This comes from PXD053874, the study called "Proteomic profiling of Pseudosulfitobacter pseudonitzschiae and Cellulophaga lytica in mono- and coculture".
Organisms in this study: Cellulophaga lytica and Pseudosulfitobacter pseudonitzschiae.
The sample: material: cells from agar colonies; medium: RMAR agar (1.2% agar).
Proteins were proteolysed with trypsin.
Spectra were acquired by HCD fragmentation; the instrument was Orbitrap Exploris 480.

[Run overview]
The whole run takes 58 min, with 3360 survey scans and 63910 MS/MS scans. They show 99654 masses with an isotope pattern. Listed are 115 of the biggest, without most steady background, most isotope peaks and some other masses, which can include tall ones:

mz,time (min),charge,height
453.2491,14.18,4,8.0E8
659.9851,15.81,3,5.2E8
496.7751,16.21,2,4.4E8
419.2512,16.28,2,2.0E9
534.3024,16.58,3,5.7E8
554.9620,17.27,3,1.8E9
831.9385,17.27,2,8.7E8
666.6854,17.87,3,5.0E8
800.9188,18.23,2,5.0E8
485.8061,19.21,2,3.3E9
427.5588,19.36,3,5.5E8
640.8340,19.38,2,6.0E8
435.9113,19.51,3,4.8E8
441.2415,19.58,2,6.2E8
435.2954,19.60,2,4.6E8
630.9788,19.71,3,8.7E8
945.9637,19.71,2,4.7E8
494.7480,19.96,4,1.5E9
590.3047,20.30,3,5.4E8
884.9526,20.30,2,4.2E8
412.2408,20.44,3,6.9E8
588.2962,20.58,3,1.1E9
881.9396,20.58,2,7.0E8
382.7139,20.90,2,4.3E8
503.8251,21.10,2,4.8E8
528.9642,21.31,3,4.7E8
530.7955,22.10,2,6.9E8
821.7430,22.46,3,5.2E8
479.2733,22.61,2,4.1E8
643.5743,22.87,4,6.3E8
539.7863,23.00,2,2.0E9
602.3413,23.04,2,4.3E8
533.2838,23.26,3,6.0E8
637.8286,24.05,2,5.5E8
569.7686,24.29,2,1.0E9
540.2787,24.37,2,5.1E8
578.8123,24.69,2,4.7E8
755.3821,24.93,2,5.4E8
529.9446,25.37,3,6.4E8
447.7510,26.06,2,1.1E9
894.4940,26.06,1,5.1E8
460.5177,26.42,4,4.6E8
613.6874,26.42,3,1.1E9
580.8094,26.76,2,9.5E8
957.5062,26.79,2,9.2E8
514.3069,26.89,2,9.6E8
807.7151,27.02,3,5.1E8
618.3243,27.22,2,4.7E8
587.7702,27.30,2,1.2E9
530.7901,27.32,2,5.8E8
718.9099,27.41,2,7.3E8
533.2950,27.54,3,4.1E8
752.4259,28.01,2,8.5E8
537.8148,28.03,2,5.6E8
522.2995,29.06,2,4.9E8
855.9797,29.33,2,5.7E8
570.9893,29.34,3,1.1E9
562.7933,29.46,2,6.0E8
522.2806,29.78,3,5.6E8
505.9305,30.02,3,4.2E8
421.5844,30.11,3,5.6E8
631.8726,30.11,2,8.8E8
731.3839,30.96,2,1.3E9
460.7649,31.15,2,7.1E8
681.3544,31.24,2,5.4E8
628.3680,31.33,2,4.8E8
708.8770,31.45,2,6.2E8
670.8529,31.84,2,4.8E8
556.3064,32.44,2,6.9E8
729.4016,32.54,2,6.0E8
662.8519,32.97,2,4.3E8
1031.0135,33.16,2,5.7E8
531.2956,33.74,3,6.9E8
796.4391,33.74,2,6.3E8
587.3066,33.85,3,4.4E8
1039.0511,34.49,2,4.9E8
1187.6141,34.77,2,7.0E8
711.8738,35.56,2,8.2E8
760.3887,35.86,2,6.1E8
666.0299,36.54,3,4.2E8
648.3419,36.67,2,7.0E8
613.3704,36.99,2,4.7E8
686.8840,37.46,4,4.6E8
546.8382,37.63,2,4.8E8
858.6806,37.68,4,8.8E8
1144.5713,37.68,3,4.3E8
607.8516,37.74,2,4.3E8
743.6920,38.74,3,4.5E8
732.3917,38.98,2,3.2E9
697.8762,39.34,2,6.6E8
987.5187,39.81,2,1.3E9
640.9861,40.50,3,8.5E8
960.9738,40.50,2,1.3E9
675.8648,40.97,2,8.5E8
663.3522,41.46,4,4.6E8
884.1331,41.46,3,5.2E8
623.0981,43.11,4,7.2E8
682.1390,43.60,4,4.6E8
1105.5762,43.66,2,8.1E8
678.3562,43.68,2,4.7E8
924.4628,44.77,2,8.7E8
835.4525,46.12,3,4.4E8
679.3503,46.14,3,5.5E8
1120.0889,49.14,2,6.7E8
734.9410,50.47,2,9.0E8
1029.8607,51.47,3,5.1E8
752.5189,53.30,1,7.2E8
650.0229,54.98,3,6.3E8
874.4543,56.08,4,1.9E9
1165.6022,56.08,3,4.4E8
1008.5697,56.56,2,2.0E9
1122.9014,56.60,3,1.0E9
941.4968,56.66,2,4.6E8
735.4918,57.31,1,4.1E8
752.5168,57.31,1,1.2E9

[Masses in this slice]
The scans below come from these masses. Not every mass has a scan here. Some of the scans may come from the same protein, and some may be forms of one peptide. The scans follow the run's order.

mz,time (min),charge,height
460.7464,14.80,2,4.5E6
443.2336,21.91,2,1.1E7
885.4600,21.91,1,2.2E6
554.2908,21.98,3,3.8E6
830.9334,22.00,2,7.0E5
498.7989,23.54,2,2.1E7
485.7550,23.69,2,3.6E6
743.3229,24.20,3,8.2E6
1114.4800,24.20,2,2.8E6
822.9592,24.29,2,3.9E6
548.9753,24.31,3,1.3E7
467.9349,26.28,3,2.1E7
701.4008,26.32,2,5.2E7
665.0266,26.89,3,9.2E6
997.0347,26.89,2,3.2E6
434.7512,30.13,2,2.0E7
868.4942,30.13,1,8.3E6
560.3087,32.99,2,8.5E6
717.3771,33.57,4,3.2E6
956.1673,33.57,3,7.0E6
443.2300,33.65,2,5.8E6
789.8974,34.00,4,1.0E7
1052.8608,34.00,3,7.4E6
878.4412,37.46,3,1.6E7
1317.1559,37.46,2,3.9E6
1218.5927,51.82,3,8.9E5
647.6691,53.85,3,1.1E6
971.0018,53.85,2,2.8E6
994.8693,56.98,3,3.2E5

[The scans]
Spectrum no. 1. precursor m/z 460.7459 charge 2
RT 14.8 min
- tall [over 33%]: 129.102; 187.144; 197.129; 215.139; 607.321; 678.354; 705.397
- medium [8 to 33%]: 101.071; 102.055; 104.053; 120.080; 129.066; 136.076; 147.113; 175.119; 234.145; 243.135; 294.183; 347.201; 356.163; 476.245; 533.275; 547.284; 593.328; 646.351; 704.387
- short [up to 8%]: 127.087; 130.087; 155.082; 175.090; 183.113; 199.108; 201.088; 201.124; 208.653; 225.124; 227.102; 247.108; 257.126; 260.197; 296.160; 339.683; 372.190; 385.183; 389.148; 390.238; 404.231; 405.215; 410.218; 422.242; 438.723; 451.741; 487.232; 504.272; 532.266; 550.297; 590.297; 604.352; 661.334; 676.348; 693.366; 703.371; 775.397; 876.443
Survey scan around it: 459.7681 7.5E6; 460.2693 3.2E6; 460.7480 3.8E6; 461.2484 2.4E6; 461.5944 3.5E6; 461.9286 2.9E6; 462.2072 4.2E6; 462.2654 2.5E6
What each peak is: no assignments
Hits: unidentified

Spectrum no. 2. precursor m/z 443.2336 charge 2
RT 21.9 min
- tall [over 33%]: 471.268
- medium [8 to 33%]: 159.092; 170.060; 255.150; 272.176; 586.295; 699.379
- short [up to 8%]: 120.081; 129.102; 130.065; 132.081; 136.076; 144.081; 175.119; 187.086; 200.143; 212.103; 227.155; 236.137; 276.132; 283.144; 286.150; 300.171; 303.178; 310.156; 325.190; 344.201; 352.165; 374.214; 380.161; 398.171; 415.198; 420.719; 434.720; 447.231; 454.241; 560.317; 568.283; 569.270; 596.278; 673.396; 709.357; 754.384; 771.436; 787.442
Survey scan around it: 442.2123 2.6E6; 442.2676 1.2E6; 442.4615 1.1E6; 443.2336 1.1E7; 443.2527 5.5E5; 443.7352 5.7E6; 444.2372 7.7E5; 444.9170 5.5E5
What each peak is: 175.119 y1 | 303.178 y2 | 586.295 y5 | 699.379 y6 | 300.171 b2 | 286.150 y2-NH3 | 568.283 y5-H2O | 569.270 y5-NH3 | 272.176 a2 | 434.720 prec-NH3²⁺ | 159.092 immonium W
Hits:
* WIEGPQR [firm]

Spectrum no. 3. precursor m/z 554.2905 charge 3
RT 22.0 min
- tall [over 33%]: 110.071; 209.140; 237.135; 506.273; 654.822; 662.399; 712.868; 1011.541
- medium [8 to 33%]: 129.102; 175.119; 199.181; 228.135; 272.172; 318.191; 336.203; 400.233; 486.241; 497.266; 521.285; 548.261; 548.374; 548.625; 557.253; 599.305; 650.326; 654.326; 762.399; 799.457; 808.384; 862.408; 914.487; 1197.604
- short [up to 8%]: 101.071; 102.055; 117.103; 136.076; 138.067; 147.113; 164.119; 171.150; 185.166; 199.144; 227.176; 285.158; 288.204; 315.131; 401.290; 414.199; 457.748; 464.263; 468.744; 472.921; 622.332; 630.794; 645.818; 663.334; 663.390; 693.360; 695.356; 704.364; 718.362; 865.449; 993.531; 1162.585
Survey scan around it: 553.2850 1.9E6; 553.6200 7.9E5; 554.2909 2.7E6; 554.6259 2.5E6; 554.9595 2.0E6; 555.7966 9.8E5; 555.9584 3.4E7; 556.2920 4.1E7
What each peak is: 175.119 y1 | 288.204 y2 | 401.290 y3 | 662.399 y5 | 799.457 y6 | 400.233 y6²⁺ | 914.487 y7 | 457.748 y7²⁺ | 1011.541 y8 | 506.273 y8²⁺ | 1197.604 y10 | 599.305 y10²⁺ | 663.334 y11²⁺ | 712.868 y12²⁺ | 762.399 y13²⁺ | 237.135 b2 | 336.203 b3 | 464.263 b4 | 521.285 b5 | 650.326 b6 | 862.408 b8 | 557.253 b10²⁺ | 630.794 b11²⁺ | 993.531 y8-H2O | 497.266 y8-H2O²⁺ | 654.326 y11-H2O²⁺ | 654.822 y11-NH3²⁺ | 318.191 b3-H2O | 209.140 a2 | 622.332 a6 | 171.150 int VV-CO | 199.144 int VV | 199.181 int LL-CO | 227.176 int LL | 228.135 int VQ | 285.158 int VQG | 315.131 int QGE | 414.199 int VQGE | 101.071 immonium Q | 102.055 immonium E | 110.071 immonium H
Hits:
* HVVQGEPDHNFLLR [firm]

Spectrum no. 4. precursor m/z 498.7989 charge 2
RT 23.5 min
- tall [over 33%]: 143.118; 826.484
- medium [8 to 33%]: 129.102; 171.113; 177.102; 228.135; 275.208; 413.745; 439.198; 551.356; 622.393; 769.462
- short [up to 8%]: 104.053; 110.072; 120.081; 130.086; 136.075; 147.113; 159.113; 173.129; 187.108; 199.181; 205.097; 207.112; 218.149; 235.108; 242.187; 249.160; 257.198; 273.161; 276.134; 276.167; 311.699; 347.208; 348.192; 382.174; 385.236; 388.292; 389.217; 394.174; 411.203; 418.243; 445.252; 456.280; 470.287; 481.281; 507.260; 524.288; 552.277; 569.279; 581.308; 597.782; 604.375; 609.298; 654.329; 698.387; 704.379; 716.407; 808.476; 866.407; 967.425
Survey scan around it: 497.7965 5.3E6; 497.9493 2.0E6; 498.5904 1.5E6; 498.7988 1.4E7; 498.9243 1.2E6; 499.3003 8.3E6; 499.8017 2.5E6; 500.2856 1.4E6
What each peak is: 147.113 y1 | 275.208 y2 | 388.292 y3 | 551.356 y4 | 622.393 y5 | 311.699 y5²⁺ | 769.462 y6 | 385.236 y6²⁺ | 826.484 y7 | 413.745 y7²⁺ | 470.287 y8²⁺ | 171.113 b2 | 228.135 b3 | 609.298 b6 | 129.102 y1-H2O | 130.086 y1-NH3 | 257.198 y2-H2O | 704.379 b7-H2O | 143.118 a2 | 581.308 a6 | 177.102 int GF-CO | 205.097 int GF | 207.112 int AY-CO | 235.108 int AY | 242.187 int IK | 276.134 int GFA | 348.192 int AYI | 382.174 int FAY | 389.217 int IGFA | 439.198 int GFAY | 120.081 immonium F | 136.075 immonium Y
Hits:
* GIGFAYIKK [firm]

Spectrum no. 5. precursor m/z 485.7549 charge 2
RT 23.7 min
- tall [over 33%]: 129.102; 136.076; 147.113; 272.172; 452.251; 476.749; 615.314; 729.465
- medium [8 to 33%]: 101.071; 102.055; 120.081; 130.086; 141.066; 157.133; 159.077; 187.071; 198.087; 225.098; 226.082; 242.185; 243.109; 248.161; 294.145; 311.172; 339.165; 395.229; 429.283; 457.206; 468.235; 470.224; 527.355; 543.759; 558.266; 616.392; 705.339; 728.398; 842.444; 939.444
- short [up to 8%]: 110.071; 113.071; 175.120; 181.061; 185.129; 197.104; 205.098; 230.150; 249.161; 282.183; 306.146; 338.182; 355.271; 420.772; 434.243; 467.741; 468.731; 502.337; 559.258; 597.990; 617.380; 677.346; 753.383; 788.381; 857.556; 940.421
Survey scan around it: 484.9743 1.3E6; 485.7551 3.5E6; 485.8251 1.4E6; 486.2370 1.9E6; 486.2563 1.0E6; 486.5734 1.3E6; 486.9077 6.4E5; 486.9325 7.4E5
What each peak is: 147.113 y1 | 248.161 y2 | 395.229 y3 | 452.251 y4 | 615.314 y5 | 728.398 y6 | 842.444 y7 | 243.109 b2 | 129.102 y1-H2O | 130.086 y1-NH3 | 230.150 y2-H2O | 434.243 y4-H2O | 225.098 b2-H2O | 226.082 b2-NH3 | 338.182 b3-H2O | 339.165 b3-NH3 | 558.266 b5-H2O | 705.339 b6-H2O | 101.071 a1 | 476.749 prec-H2O²⁺ | 205.098 int GF | 306.146 int GFT | 120.081 immonium F | 136.076 immonium Y
Hits:
* QNLYGFTK [firm]

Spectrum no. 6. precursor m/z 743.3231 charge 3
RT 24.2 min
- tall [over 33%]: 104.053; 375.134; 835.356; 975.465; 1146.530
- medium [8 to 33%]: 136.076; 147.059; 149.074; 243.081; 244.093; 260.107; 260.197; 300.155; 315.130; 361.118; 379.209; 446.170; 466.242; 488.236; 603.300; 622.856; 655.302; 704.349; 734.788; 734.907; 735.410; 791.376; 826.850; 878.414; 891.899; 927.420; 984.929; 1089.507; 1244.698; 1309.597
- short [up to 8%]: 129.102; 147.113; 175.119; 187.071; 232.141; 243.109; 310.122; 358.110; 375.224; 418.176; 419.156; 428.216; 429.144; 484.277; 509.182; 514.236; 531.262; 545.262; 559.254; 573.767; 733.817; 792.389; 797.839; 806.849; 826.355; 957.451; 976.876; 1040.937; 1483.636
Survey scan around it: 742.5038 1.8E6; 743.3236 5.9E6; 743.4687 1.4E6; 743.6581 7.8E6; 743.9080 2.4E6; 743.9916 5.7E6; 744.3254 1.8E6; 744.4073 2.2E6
What each peak is: 175.119 y1 | 232.141 y2 | 379.209 y3 | 466.242 y4 | 603.300 y5 | 704.349 y6 | 791.376 y7 | 878.414 y8 | 975.465 y9 | 488.236 y9²⁺ | 1089.507 y10 | 545.262 y10²⁺ | 1146.530 y11 | 573.767 y11²⁺ | 1309.597 y12 | 655.302 y12²⁺ | 1483.636 y13 | 806.849 y14²⁺ | 835.356 y15²⁺ | 891.899 y16²⁺ | 927.420 y17²⁺ | 984.929 y18²⁺ | 260.107 b2 | 375.134 b3 | 446.170 b4 | 559.254 b5 | 957.451 y9-H2O | 733.817 y13-NH3²⁺ | 797.839 y14-H2O²⁺ | 826.355 y15-H2O²⁺ | 826.850 y15-NH3²⁺ | 243.081 b2-NH3 | 358.110 b3-NH3 | 429.144 b4-NH3 | 418.176 a4 | 531.262 a5 | 187.071 int DA | 244.093 int QD | 300.155 int DAL | 315.130 int QDA | 361.118 int GEC[+71.0371] | 428.216 int QDAL | 509.182 int C[+71.0371]YGN | 104.053 immonium M | 136.076 immonium Y
Hits:
* MQDALGEC[+71.0371]YGNPSSTHSFGR [good]

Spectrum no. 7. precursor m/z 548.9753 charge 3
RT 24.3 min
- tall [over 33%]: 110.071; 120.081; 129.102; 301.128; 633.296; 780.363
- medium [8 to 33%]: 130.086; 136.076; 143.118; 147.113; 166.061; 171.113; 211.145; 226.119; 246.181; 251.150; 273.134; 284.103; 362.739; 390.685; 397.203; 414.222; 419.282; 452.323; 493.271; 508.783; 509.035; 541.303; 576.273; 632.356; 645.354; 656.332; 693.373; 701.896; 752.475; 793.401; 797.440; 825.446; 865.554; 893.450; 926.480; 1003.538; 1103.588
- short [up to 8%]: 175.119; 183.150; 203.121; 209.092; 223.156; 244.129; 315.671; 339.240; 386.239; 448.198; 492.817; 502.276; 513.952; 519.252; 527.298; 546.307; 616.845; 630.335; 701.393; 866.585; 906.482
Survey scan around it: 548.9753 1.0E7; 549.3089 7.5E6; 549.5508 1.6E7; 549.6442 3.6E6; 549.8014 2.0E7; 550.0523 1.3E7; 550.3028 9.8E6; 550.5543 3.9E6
What each peak is: 175.119 y1 | 519.252 y4 | 576.273 y5 | 633.296 y6 | 780.363 y7 | 390.685 y7²⁺ | 893.450 y8 | 1103.588 y10 | 701.393 y13²⁺ | 244.129 b2 | 752.475 b7 | 865.554 b8 | 226.119 b2-H2O | 339.240 int IKP | 452.323 int IKPL | 120.081 immonium F
Hits:
* DKGIKPLIFGGSQER [firm]

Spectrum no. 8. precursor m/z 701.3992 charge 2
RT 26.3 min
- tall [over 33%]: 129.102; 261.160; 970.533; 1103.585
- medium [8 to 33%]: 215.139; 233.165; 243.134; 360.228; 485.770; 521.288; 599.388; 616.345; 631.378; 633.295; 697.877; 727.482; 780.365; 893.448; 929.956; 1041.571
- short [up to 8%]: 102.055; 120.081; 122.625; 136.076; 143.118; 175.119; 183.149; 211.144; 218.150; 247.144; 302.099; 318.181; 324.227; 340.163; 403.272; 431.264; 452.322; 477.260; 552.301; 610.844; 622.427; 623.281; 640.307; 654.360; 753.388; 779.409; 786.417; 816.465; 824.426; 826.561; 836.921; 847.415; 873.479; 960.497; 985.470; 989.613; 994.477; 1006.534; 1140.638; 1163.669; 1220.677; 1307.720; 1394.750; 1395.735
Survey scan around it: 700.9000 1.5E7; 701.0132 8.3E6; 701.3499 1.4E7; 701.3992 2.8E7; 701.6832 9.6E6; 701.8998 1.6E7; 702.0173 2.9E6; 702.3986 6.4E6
Against scan 7, this peptide measures about 243.12 Da lighter. Shared peaks include that scan's y1, y6, y7, y8 and y10. Shifted by that mass: scan 7's b8 to 622.427 (b6 here).
What each peak is: 175.119 y1 | 633.295 y6 | 780.365 y7 | 893.448 y8 | 1006.534 y9 | 1103.585 y10 | 552.301 y10²⁺ | 616.345 y11²⁺ | 622.427 b6 | 143.118 a2 | 318.181 int IFG | 324.227 int PLI | 452.322 int IKPL | 102.055 immonium E | 120.081 immonium F
Hits:
* GIKPLIFGGSQER [firm]
Another precursor seems to contribute: LFVAPGNAGTAAIAK (2+, m/z 700.90): 218.150 y2 | 261.160 b2 | 360.228 b3 | 431.264 b4 | 631.378 y7 | 873.479 y10 | 970.533 y11 | 1041.571 y12 | 1140.638 y13

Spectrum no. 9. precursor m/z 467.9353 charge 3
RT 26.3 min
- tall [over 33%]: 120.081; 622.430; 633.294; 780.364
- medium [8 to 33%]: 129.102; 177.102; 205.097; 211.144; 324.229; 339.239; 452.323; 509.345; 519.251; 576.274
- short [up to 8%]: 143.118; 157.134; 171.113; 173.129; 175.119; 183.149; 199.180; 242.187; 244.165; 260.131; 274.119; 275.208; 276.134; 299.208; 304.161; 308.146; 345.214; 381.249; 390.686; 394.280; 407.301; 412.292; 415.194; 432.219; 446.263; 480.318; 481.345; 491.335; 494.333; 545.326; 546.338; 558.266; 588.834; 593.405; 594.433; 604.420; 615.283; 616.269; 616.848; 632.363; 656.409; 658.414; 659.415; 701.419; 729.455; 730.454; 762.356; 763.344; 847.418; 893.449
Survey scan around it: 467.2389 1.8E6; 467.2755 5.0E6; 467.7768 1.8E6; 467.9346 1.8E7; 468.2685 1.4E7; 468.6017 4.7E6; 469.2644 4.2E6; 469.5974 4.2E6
Same neutral mass as scan 8, in a different charge state and at about the same time. Recurring here: scan 8's b6, y1, y6, y7 and y8.
What each peak is: 175.119 y1 | 304.161 y2 | 432.219 y3 | 519.251 y4 | 260.131 y4²⁺ | 576.274 y5 | 633.294 y6 | 780.364 y7 | 390.686 y7²⁺ | 893.449 y8 | 171.113 b2 | 299.208 b3 | 509.345 b5 | 622.430 b6 | 415.194 y3-NH3 | 558.266 y5-H2O | 615.283 y6-H2O | 616.269 y6-NH3 | 308.146 y6-H2O²⁺ | 762.356 y7-H2O | 763.344 y7-NH3 | 491.335 b5-H2O | 604.420 b6-H2O | 143.118 a2 | 594.433 a6 | 177.102 int FG-CO | 183.149 int PL-CO | 205.097 int FG | 211.144 int PL | 242.187 int IK | 324.229 int PLI | 339.239 int IKP | 452.323 int IKPL | 120.081 immonium F
Hits:
* GIKPLIFGGSQER [firm]

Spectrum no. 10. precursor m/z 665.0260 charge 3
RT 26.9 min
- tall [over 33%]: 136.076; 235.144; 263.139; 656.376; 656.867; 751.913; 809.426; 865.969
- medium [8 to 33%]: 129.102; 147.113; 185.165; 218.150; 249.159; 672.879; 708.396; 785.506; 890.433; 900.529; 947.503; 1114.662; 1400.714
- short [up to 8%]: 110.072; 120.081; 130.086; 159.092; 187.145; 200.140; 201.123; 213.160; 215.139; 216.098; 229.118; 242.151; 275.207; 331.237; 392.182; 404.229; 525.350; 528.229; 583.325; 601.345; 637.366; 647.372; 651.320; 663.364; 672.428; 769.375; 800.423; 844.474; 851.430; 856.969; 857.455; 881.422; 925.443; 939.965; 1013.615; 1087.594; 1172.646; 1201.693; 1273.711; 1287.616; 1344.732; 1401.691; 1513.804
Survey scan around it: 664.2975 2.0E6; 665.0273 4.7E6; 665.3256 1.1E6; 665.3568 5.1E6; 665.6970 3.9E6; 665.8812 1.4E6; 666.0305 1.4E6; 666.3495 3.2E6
What each peak is: 147.113 y1 | 218.150 y2 | 331.237 y3 | 1273.711 y11 | 637.366 y11²⁺ | 672.879 y12²⁺ | 708.396 y13²⁺ | 751.913 y14²⁺ | 809.426 y15²⁺ | 865.969 y16²⁺ | 947.503 y17²⁺ | 263.139 b2 | 129.102 y1-H2O | 130.086 y1-NH3 | 200.140 y2-H2O | 201.123 y2-NH3 | 800.423 y15-H2O²⁺ | 856.969 y16-H2O²⁺ | 857.455 y16-NH3²⁺ | 235.144 a2 | 185.165 int VI-CO | 213.160 int VI | 229.118 int LD | 392.182 int YLD | 136.076 immonium Y
Hits:
* VYLDSAATTQVREEVIAK [firm]
Another precursor seems to contribute: QSTLDLFHIKK (2+, m/z 665.38): 216.098 b2 | 275.207 y2 | 525.350 y4 | 785.506 y6 | 900.529 y7 | 1013.615 y8 | 1114.662 y9 | 1201.693 y10

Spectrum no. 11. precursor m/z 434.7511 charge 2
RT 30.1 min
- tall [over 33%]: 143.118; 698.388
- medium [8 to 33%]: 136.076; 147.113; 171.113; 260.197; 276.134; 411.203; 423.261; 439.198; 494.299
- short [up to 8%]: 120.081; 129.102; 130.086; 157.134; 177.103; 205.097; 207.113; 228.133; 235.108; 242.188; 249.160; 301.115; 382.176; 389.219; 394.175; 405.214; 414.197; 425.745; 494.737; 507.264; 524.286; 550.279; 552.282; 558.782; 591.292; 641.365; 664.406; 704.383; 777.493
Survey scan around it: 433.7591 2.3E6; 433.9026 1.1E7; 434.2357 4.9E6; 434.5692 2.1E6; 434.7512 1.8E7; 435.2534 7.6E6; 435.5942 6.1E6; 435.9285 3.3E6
Compared with scan 4, this peptide measures about 128.10 Da lighter. Shared peaks include that scan's b2, b3 and y1. Shifted by that mass: that scan's y3 to 260.197 (y2 here), y4 to 423.261 (y3 here), y5 to 494.299 (y4 here), y6 to 641.365 (y5 here), y7 to 698.388 (y6 here).
What each peak is: 147.113 y1 | 260.197 y2 | 423.261 y3 | 494.299 y4 | 641.365 y5 | 698.388 y6 | 171.113 b2 | 228.133 b3 | 129.102 y1-H2O | 130.086 y1-NH3 | 242.188 y2-H2O | 591.292 b6-H2O | 704.383 b7-H2O | 143.118 a2 | 425.745 prec-H2O²⁺ | 177.103 int GF-CO | 205.097 int GF | 207.113 int AY-CO | 235.108 int AY | 276.134 int GFA | 382.176 int FAY | 389.219 int IGFA | 439.198 int GFAY | 120.081 immonium F | 136.076 immonium Y
Hits:
* GIGFAYIK [firm]

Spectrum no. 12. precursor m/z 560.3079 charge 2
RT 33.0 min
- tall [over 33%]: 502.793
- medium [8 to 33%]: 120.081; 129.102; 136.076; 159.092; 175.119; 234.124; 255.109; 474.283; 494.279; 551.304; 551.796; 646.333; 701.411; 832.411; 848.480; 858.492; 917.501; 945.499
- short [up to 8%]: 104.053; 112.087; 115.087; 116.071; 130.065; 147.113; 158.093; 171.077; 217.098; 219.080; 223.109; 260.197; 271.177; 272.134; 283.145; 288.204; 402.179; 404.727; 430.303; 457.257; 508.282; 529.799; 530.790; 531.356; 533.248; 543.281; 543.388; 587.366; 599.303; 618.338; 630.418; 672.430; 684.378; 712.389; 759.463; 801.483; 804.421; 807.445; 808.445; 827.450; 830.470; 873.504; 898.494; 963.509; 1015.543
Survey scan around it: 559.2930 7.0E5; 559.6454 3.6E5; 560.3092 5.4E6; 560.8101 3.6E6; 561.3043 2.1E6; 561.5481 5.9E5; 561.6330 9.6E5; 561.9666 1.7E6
What each peak is: 175.119 y1 | 288.204 y2 | 474.283 y3 | 587.366 y4 | 701.411 y5 | 848.480 y6 | 502.793 y7²⁺ | 272.134 b2 | 533.248 b4 | 646.333 b5 | 832.411 b6 | 945.499 b7 | 158.093 y1-NH3 | 271.177 y2-NH3 | 457.257 y3-NH3 | 684.378 y5-NH3 | 494.279 y7-NH3²⁺ | 255.109 b2-NH3 | 402.179 b3-NH3 | 618.338 a5 | 804.421 a6 | 917.501 a7 | 551.304 prec-H2O²⁺ | 551.796 prec-NH3²⁺ | 112.087 immonium R-NH3 | 120.081 immonium F | 159.092 immonium W
Hits:
* DRFNLWLR [firm]

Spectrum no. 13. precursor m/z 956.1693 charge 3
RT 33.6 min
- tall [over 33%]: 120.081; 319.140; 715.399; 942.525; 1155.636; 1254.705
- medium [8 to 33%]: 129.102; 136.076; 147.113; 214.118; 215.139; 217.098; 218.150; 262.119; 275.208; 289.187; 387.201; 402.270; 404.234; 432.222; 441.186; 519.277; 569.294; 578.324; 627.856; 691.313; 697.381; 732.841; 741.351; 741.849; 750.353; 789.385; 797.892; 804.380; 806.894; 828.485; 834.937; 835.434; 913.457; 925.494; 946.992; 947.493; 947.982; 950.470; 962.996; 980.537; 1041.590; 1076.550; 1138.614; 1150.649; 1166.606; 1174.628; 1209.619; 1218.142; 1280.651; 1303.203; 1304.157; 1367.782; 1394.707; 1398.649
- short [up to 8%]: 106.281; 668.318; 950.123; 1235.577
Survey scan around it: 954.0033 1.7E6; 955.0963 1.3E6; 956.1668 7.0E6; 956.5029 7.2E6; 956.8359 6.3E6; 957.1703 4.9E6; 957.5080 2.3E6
What each peak is: 147.113 y1 | 275.208 y2 | 519.277 y4 | 715.399 y6 | 828.485 y7 | 942.525 y8 | 1041.590 y9 | 1155.636 y10 | 578.324 y10²⁺ | 1254.705 y11 | 627.856 y11²⁺ | 1367.782 y12 | 1218.142 y22²⁺ | 1303.203 y24²⁺ | 262.119 b2 | 319.140 b3 | 432.222 b4 | 691.313 b7 | 804.380 b8 | 1235.577 b12 | 1398.649 b13 | 750.353 b14²⁺ | 806.894 b15²⁺ | 913.457 b17²⁺ | 962.996 b18²⁺ | 1076.550 b20²⁺ | 1174.628 b22²⁺ | 129.102 y1-H2O | 697.381 y6-H2O | 925.494 y8-NH3 | 1138.614 y10-NH3 | 1209.619 y22-NH3²⁺ | 741.351 b14-H2O²⁺ | 741.849 b14-NH3²⁺ | 797.892 b15-H2O²⁺ | 214.118 int VN | 215.139 int TL | 569.294 int PVDEK | 120.081 immonium F | 136.076 immonium Y
Hits:
* FNGLSGDIDKSTYTLVNVNLPVDEKK [firm]

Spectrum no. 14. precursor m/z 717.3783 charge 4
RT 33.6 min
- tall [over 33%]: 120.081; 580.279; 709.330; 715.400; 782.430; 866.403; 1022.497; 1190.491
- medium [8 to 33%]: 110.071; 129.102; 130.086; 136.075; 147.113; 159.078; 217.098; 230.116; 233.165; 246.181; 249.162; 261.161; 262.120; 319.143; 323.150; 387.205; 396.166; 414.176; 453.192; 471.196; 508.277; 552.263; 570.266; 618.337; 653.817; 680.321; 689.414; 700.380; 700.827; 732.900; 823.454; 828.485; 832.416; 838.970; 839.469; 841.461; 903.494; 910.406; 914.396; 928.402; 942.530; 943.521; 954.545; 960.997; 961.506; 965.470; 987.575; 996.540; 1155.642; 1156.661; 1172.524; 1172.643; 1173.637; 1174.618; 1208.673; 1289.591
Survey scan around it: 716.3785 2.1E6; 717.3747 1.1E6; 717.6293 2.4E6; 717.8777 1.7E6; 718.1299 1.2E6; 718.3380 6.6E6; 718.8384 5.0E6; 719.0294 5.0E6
Same neutral mass as scan 13, in a different charge state and at about the same time. Shared peaks include that scan's b2, b3, b22²⁺, y1, y6, y7, y8 and y10.
What each peak is: 147.113 y1 | 715.400 y6 | 828.485 y7 | 942.530 y8 | 1155.642 y10 | 262.120 b2 | 319.143 b3 | 1174.618 b22²⁺ | 129.102 y1-H2O | 130.086 y1-NH3 | 120.081 immonium F | 136.075 immonium Y
Hits:
* FNGLSGDIDKSTYTLVNVNLPVDEKK [good]
Another precursor seems to contribute: EFHGVWGDFDVK (2+, m/z 718.34): 246.181 y2 | 414.176 b3 | 508.277 y4 | 570.266 b5 | 866.403 y7 | 928.402 b8 | 965.470 y8 | 1022.497 y9 | 1190.491 b10

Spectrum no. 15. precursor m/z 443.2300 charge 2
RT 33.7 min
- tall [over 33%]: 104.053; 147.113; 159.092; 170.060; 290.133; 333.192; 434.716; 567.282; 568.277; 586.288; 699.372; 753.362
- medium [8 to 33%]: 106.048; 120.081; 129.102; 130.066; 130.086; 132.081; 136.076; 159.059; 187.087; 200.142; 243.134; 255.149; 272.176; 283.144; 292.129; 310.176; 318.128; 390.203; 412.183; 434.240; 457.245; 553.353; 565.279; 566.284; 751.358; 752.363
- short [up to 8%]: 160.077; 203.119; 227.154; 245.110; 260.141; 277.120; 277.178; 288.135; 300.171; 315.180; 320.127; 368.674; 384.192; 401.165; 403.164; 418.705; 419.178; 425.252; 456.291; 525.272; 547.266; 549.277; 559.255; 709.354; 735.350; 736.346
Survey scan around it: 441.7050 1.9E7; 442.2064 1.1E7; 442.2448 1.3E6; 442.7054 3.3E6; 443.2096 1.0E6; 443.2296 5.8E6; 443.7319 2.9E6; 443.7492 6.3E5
Same precursor as scan 2, but 12 min later. The peaks in common include that scan's b2, y5 and y6.
What each peak is: 457.245 y4 | 586.288 y5 | 699.372 y6 | 300.171 b2 | 568.277 y5-H2O | 565.279 b5-H2O | 272.176 a2 | 434.716 prec-NH3²⁺ | 412.183 int EGPQ | 159.092 immonium W
Hits:
* WIEGPQR [good]

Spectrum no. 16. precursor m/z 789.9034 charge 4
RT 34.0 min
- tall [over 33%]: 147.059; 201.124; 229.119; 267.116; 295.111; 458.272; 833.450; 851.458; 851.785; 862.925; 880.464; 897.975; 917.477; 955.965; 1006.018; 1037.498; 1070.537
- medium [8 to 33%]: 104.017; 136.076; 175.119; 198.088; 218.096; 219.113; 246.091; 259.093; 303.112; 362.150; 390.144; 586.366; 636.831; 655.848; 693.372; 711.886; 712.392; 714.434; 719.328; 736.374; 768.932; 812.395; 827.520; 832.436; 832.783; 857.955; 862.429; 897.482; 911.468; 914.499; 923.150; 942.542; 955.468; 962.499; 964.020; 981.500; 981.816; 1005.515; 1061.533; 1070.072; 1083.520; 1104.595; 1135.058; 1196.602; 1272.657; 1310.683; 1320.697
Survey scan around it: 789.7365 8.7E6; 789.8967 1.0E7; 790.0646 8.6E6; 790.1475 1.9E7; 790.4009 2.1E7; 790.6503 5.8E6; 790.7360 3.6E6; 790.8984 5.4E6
What each peak is: 175.119 y1 | 458.272 y4 | 586.366 y5 | 714.434 y6 | 827.520 y7 | 942.542 y8 | 1272.657 y11 | 636.831 y11²⁺ | 693.372 y12²⁺ | 857.955 y15²⁺ | 914.499 y16²⁺ | 964.020 y17²⁺ | 1104.595 y20²⁺ | 832.436 y23³⁺ | 851.458 y24³⁺ | 880.464 y25³⁺ | 923.150 y26³⁺ | 390.144 b4 | 198.088 b3-H2O | 362.150 a4 | 851.785 y24³⁺ 13C
Hits:
* GSAC[+71.0371]QSGSSLGSHVLTEVLSNEDLQKPSVR [good]

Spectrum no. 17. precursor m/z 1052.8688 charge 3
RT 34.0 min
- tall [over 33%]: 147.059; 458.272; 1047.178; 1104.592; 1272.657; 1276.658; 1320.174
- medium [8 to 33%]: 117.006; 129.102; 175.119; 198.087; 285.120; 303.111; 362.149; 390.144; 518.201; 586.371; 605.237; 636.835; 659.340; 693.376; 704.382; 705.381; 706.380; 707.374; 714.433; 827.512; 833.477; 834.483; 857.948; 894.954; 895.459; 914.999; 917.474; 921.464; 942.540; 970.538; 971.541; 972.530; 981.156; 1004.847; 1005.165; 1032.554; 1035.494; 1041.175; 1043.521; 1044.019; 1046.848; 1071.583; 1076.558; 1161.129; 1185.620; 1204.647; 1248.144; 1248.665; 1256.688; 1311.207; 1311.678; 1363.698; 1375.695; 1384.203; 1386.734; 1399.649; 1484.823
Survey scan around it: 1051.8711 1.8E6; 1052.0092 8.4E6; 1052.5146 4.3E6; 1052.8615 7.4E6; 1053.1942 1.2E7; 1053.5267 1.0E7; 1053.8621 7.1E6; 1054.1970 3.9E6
The same neutral mass as scan 16, at another charge and at about the same time. Shared peaks include that scan's y6, y7, y8, y11, y11²⁺, y12²⁺, y15²⁺ and y20²⁺.
What each peak is: 175.119 y1 | 458.272 y4 | 586.371 y5 | 714.433 y6 | 827.512 y7 | 942.540 y8 | 1071.583 y9 | 1185.620 y10 | 1272.657 y11 | 636.835 y11²⁺ | 693.376 y12²⁺ | 1484.823 y13 | 857.948 y15²⁺ | 1032.554 y18²⁺ | 1104.592 y20²⁺ | 1161.129 y21²⁺ | 1204.647 y22²⁺ | 1248.144 y23²⁺ | 1276.658 y24²⁺ | 1320.174 y25²⁺ | 1384.203 y26²⁺ | 981.156 y27³⁺ | 1004.847 y28³⁺ | 390.144 b4 | 518.201 b5 | 605.237 b6 | 1311.678 y25-NH3²⁺ | 1375.695 y26-NH3²⁺ | 198.087 b3-H2O | 362.149 a4 | 1046.848 prec-H2O³⁺ | 1047.178 prec-NH3³⁺ | 303.111 int C[+71.0371]Q
Hits:
* GSAC[+71.0371]QSGSSLGSHVLTEVLSNEDLQKPSVR [good]

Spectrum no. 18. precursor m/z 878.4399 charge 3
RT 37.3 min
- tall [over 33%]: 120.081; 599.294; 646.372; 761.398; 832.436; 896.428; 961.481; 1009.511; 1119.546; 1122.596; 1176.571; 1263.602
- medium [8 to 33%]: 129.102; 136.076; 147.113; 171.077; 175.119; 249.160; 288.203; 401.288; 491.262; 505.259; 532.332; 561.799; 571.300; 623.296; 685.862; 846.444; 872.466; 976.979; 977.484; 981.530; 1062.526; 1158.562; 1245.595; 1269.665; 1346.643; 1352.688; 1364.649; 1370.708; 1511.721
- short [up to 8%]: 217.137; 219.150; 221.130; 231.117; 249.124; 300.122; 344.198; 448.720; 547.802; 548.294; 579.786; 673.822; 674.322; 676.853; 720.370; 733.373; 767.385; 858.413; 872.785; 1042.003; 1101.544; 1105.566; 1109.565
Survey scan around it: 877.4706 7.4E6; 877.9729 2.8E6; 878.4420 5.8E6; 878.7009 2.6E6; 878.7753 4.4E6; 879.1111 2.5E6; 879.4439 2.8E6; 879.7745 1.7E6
What each peak is: 175.119 y1 | 288.203 y2 | 401.288 y3 | 532.332 y4 | 646.372 y5 | 761.398 y6 | 832.436 y7 | 961.481 y8 | 1062.526 y9 | 1119.546 y10 | 1176.571 y11 | 1263.602 y12 | 1364.649 y13 | 1511.721 y14 | 599.294 b5 | 767.385 b7 | 896.428 b8 | 448.720 b8²⁺ | 1009.511 b9 | 505.259 b9²⁺ | 1122.596 b10 | 561.799 b10²⁺ | 1269.665 b11 | 1370.708 b12 | 685.862 b12²⁺ | 1101.544 y10-H2O | 1158.562 y11-H2O | 579.786 y11-H2O²⁺ | 1245.595 y12-H2O | 623.296 y12-H2O²⁺ | 1346.643 y13-H2O | 673.822 y13-H2O²⁺ | 1105.566 b10-NH3 | 676.853 b12-H2O²⁺ | 720.370 b13-H2O²⁺ | 249.160 a2 | 571.300 a5 | 221.130 int FT-CO | 249.124 int FT | 120.081 immonium F | 136.076 immonium Y | 674.322 y13-H2O²⁺ 13C
Hits:
* YLNAHPAEIIFTSGGTEADNMILR [firm]

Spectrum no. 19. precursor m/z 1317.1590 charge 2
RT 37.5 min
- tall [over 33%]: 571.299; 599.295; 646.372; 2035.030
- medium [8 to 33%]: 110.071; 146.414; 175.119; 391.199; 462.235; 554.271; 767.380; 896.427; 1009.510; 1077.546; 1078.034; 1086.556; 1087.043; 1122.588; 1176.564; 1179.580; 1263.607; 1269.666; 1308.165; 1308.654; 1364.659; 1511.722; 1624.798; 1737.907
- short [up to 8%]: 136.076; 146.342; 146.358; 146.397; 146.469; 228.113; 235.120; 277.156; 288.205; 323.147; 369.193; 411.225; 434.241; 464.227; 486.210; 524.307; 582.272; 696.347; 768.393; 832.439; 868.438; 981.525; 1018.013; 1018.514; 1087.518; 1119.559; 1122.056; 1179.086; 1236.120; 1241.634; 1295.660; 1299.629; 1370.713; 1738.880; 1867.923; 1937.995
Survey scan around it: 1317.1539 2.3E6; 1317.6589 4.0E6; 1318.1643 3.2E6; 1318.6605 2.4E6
Same neutral mass as scan 18, in a different charge state and at about the same time. Recurring here: that scan's y2, y5, y7, y10, y11, y12, y13 and y14.
What each peak is: 175.119 y1 | 288.205 y2 | 646.372 y5 | 832.439 y7 | 1119.559 y10 | 1176.564 y11 | 1263.607 y12 | 1364.659 y13 | 1511.722 y14 | 1624.798 y15 | 1737.907 y16 | 1937.995 y18 | 2035.030 y19 | 1018.013 y19²⁺ | 1086.556 y20²⁺ | 1122.056 y21²⁺ | 1179.086 y22²⁺ | 277.156 b2 | 391.199 b3 | 462.235 b4 | 599.295 b5 | 696.347 b6 | 767.380 b7 | 896.427 b8 | 1009.510 b9 | 1122.588 b10 | 1269.666 b11 | 1370.713 b12 | 1077.546 y20-H2O²⁺ | 1078.034 y20-NH3²⁺ | 582.272 b5-NH3 | 434.241 a4 | 571.299 a5 | 868.438 a8 | 1308.165 prec-H2O²⁺ | 1308.654 prec-NH3²⁺ | 235.120 int HP | 323.147 int NAH | 411.225 int PAEI | 524.307 int PAEII | 110.071 immonium H | 136.076 immonium Y | 1018.514 y19²⁺ 13C | 1179.580 y22²⁺ 13C
Hits:
* YLNAHPAEIIFTSGGTEADNMILR [firm]

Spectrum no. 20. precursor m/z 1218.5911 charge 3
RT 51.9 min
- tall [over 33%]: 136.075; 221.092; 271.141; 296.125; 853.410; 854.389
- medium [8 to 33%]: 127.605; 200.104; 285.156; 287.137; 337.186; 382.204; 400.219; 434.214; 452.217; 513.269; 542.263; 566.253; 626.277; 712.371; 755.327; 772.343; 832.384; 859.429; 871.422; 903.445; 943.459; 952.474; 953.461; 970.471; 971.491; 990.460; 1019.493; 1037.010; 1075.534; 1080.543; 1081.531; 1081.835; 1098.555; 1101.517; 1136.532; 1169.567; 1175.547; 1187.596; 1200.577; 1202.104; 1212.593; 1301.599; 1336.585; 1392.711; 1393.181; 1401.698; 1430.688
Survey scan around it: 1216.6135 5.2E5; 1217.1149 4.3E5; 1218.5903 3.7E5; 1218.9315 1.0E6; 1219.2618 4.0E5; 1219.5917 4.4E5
What each peak is: no assignments
Hits: none found

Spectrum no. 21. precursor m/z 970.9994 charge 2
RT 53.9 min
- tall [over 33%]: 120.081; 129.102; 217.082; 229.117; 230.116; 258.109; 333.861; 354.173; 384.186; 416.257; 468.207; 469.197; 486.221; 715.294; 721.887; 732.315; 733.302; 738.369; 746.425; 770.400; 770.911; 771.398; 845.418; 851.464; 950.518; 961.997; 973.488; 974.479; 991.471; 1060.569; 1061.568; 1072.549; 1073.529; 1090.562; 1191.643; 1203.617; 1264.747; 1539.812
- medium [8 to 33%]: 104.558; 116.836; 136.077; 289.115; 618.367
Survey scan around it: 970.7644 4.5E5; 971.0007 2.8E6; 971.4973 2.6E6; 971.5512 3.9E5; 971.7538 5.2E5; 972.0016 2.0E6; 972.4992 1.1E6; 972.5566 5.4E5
What each peak is: 738.369 y6 | 851.464 y7 | 950.518 y8 | 1191.643 y10 | 258.109 b2 | 486.221 b4 | 991.471 b8 | 1090.562 b9 | 1203.617 b10 | 217.082 y2-H2O | 1060.569 y9-H2O | 1061.568 y9-NH3 | 354.173 b3-NH3 | 468.207 b4-H2O | 469.197 b4-NH3 | 732.315 b6-H2O | 733.302 b6-NH3 | 845.418 b7-H2O | 1072.549 b9-H2O | 1073.529 b9-NH3 | 721.887 b12-H2O²⁺ | 230.116 a2 | 961.997 prec-H2O²⁺ | 229.117 int LD | 120.081 immonium F | 136.077 immonium Y
Hits:
* QELDYTIQVLKEFVES [good]

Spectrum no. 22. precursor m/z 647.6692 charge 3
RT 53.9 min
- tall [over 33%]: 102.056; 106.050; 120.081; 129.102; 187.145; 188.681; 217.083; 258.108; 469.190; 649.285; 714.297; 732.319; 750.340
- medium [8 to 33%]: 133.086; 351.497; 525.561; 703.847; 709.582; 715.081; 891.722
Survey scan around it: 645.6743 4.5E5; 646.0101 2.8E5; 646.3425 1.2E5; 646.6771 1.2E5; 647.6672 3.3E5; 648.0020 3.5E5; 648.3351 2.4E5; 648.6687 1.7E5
What each peak is: 106.050 y1 | 258.108 b2 | 649.285 b5 | 750.340 b6 | 217.083 y2-H2O | 469.190 b4-NH3 | 732.319 b6-H2O | 102.056 immonium E | 120.081 immonium F
Hits:
* QELDYTIQVLKEFVES [good]

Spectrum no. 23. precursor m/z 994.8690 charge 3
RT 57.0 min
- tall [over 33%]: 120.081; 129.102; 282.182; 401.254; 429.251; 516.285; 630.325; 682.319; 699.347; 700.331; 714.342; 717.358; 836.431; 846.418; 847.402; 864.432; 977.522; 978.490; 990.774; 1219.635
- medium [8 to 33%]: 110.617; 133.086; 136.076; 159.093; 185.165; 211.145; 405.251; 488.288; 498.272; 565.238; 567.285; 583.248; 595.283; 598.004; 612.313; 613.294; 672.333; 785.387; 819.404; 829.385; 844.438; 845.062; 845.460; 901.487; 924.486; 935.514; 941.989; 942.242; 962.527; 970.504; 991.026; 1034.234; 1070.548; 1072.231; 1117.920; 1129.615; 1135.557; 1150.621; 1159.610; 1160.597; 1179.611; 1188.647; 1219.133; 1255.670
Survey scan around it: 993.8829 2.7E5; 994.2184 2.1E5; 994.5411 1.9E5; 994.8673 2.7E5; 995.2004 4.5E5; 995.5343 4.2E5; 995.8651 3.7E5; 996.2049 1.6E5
What each peak is: no assignments
Hits: no confident match

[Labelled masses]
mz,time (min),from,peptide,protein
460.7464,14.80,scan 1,unknown,-
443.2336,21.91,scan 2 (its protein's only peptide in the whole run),WIEGPQR,Glycosyltransferase 2-like domain-containing protein (A0A073J8T0) (rests on one peptide)
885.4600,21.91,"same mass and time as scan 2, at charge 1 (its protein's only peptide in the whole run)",WIEGPQR,Glycosyltransferase 2-like domain-containing protein (A0A073J8T0) (rests on one peptide)
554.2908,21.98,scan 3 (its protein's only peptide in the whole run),HVVQGEPDHNFLLR,Amidohydrolase 2 (F0RIC7) (rests on one peptide)
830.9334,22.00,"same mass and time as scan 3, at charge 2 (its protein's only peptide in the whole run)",HVVQGEPDHNFLLR,Amidohydrolase 2 (F0RIC7) (rests on one peptide)
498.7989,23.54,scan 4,GIGFAYIKK,cysteine desulfurase (F0RFB7)
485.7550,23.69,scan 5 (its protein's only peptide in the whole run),QNLYGFTK,Fatty acid hydroxylase (F0RE00) (rests on one peptide)
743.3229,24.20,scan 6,MQDALGEC[+71.0371]YGNPSSTHSFGR,cysteine desulfurase (F0RFB7)
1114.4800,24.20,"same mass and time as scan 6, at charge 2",MQDALGEC[+71.0371]YGNPSSTHSFGR,cysteine desulfurase (F0RFB7)
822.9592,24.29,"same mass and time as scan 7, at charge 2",DKGIKPLIFGGSQER,cysteine desulfurase (F0RFB7)
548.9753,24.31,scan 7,DKGIKPLIFGGSQER,cysteine desulfurase (F0RFB7)
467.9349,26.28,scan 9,GIKPLIFGGSQER,cysteine desulfurase (F0RFB7)
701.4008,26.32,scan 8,GIKPLIFGGSQER,cysteine desulfurase (F0RFB7)
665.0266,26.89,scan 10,VYLDSAATTQVREEVIAK,cysteine desulfurase (F0RFB7)
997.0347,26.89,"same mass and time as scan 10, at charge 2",VYLDSAATTQVREEVIAK,cysteine desulfurase (F0RFB7)
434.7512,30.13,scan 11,GIGFAYIK,cysteine desulfurase (F0RFB7)
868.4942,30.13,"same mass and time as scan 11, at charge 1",GIGFAYIK,cysteine desulfurase (F0RFB7)
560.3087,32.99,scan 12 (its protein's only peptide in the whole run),DRFNLWLR,Cell cycle protein (F0RCD5) (rests on one peptide)
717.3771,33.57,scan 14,FNGLSGDIDKSTYTLVNVNLPVDEKK,cysteine desulfurase (F0RFB7)
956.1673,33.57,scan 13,FNGLSGDIDKSTYTLVNVNLPVDEKK,cysteine desulfurase (F0RFB7)
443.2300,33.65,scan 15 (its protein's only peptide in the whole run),WIEGPQR,Glycosyltransferase 2-like domain-containing protein (A0A073J8T0) (rests on one peptide)
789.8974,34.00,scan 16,GSAC[+71.0371]QSGSSLGSHVLTEVLSNEDLQKPSVR,cysteine desulfurase (F0RFB7)
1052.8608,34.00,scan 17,GSAC[+71.0371]QSGSSLGSHVLTEVLSNEDLQKPSVR,cysteine desulfurase (F0RFB7)
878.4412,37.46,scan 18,YLNAHPAEIIFTSGGTEADNMILR,cysteine desulfurase (F0RFB7)
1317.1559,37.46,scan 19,YLNAHPAEIIFTSGGTEADNMILR,cysteine desulfurase (F0RFB7)
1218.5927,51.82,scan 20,unknown,-
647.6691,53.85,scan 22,QELDYTIQVLKEFVES,cysteine desulfurase (F0RFB7)
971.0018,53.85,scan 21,QELDYTIQVLKEFVES,cysteine desulfurase (F0RFB7)
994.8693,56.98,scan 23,unknown,-

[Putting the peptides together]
- Scans 4, 6, 7, 8, 9, 10, 11, 13, 14, 16, 17, 18, 19, 21 and 22: 10 peptides of cysteine desulfurase (Celly_0024, F0RFB7). These scans cover residues 4-41, 57-80, 209-232, 285-310, 328-357 and 367-382 of its 382 residues.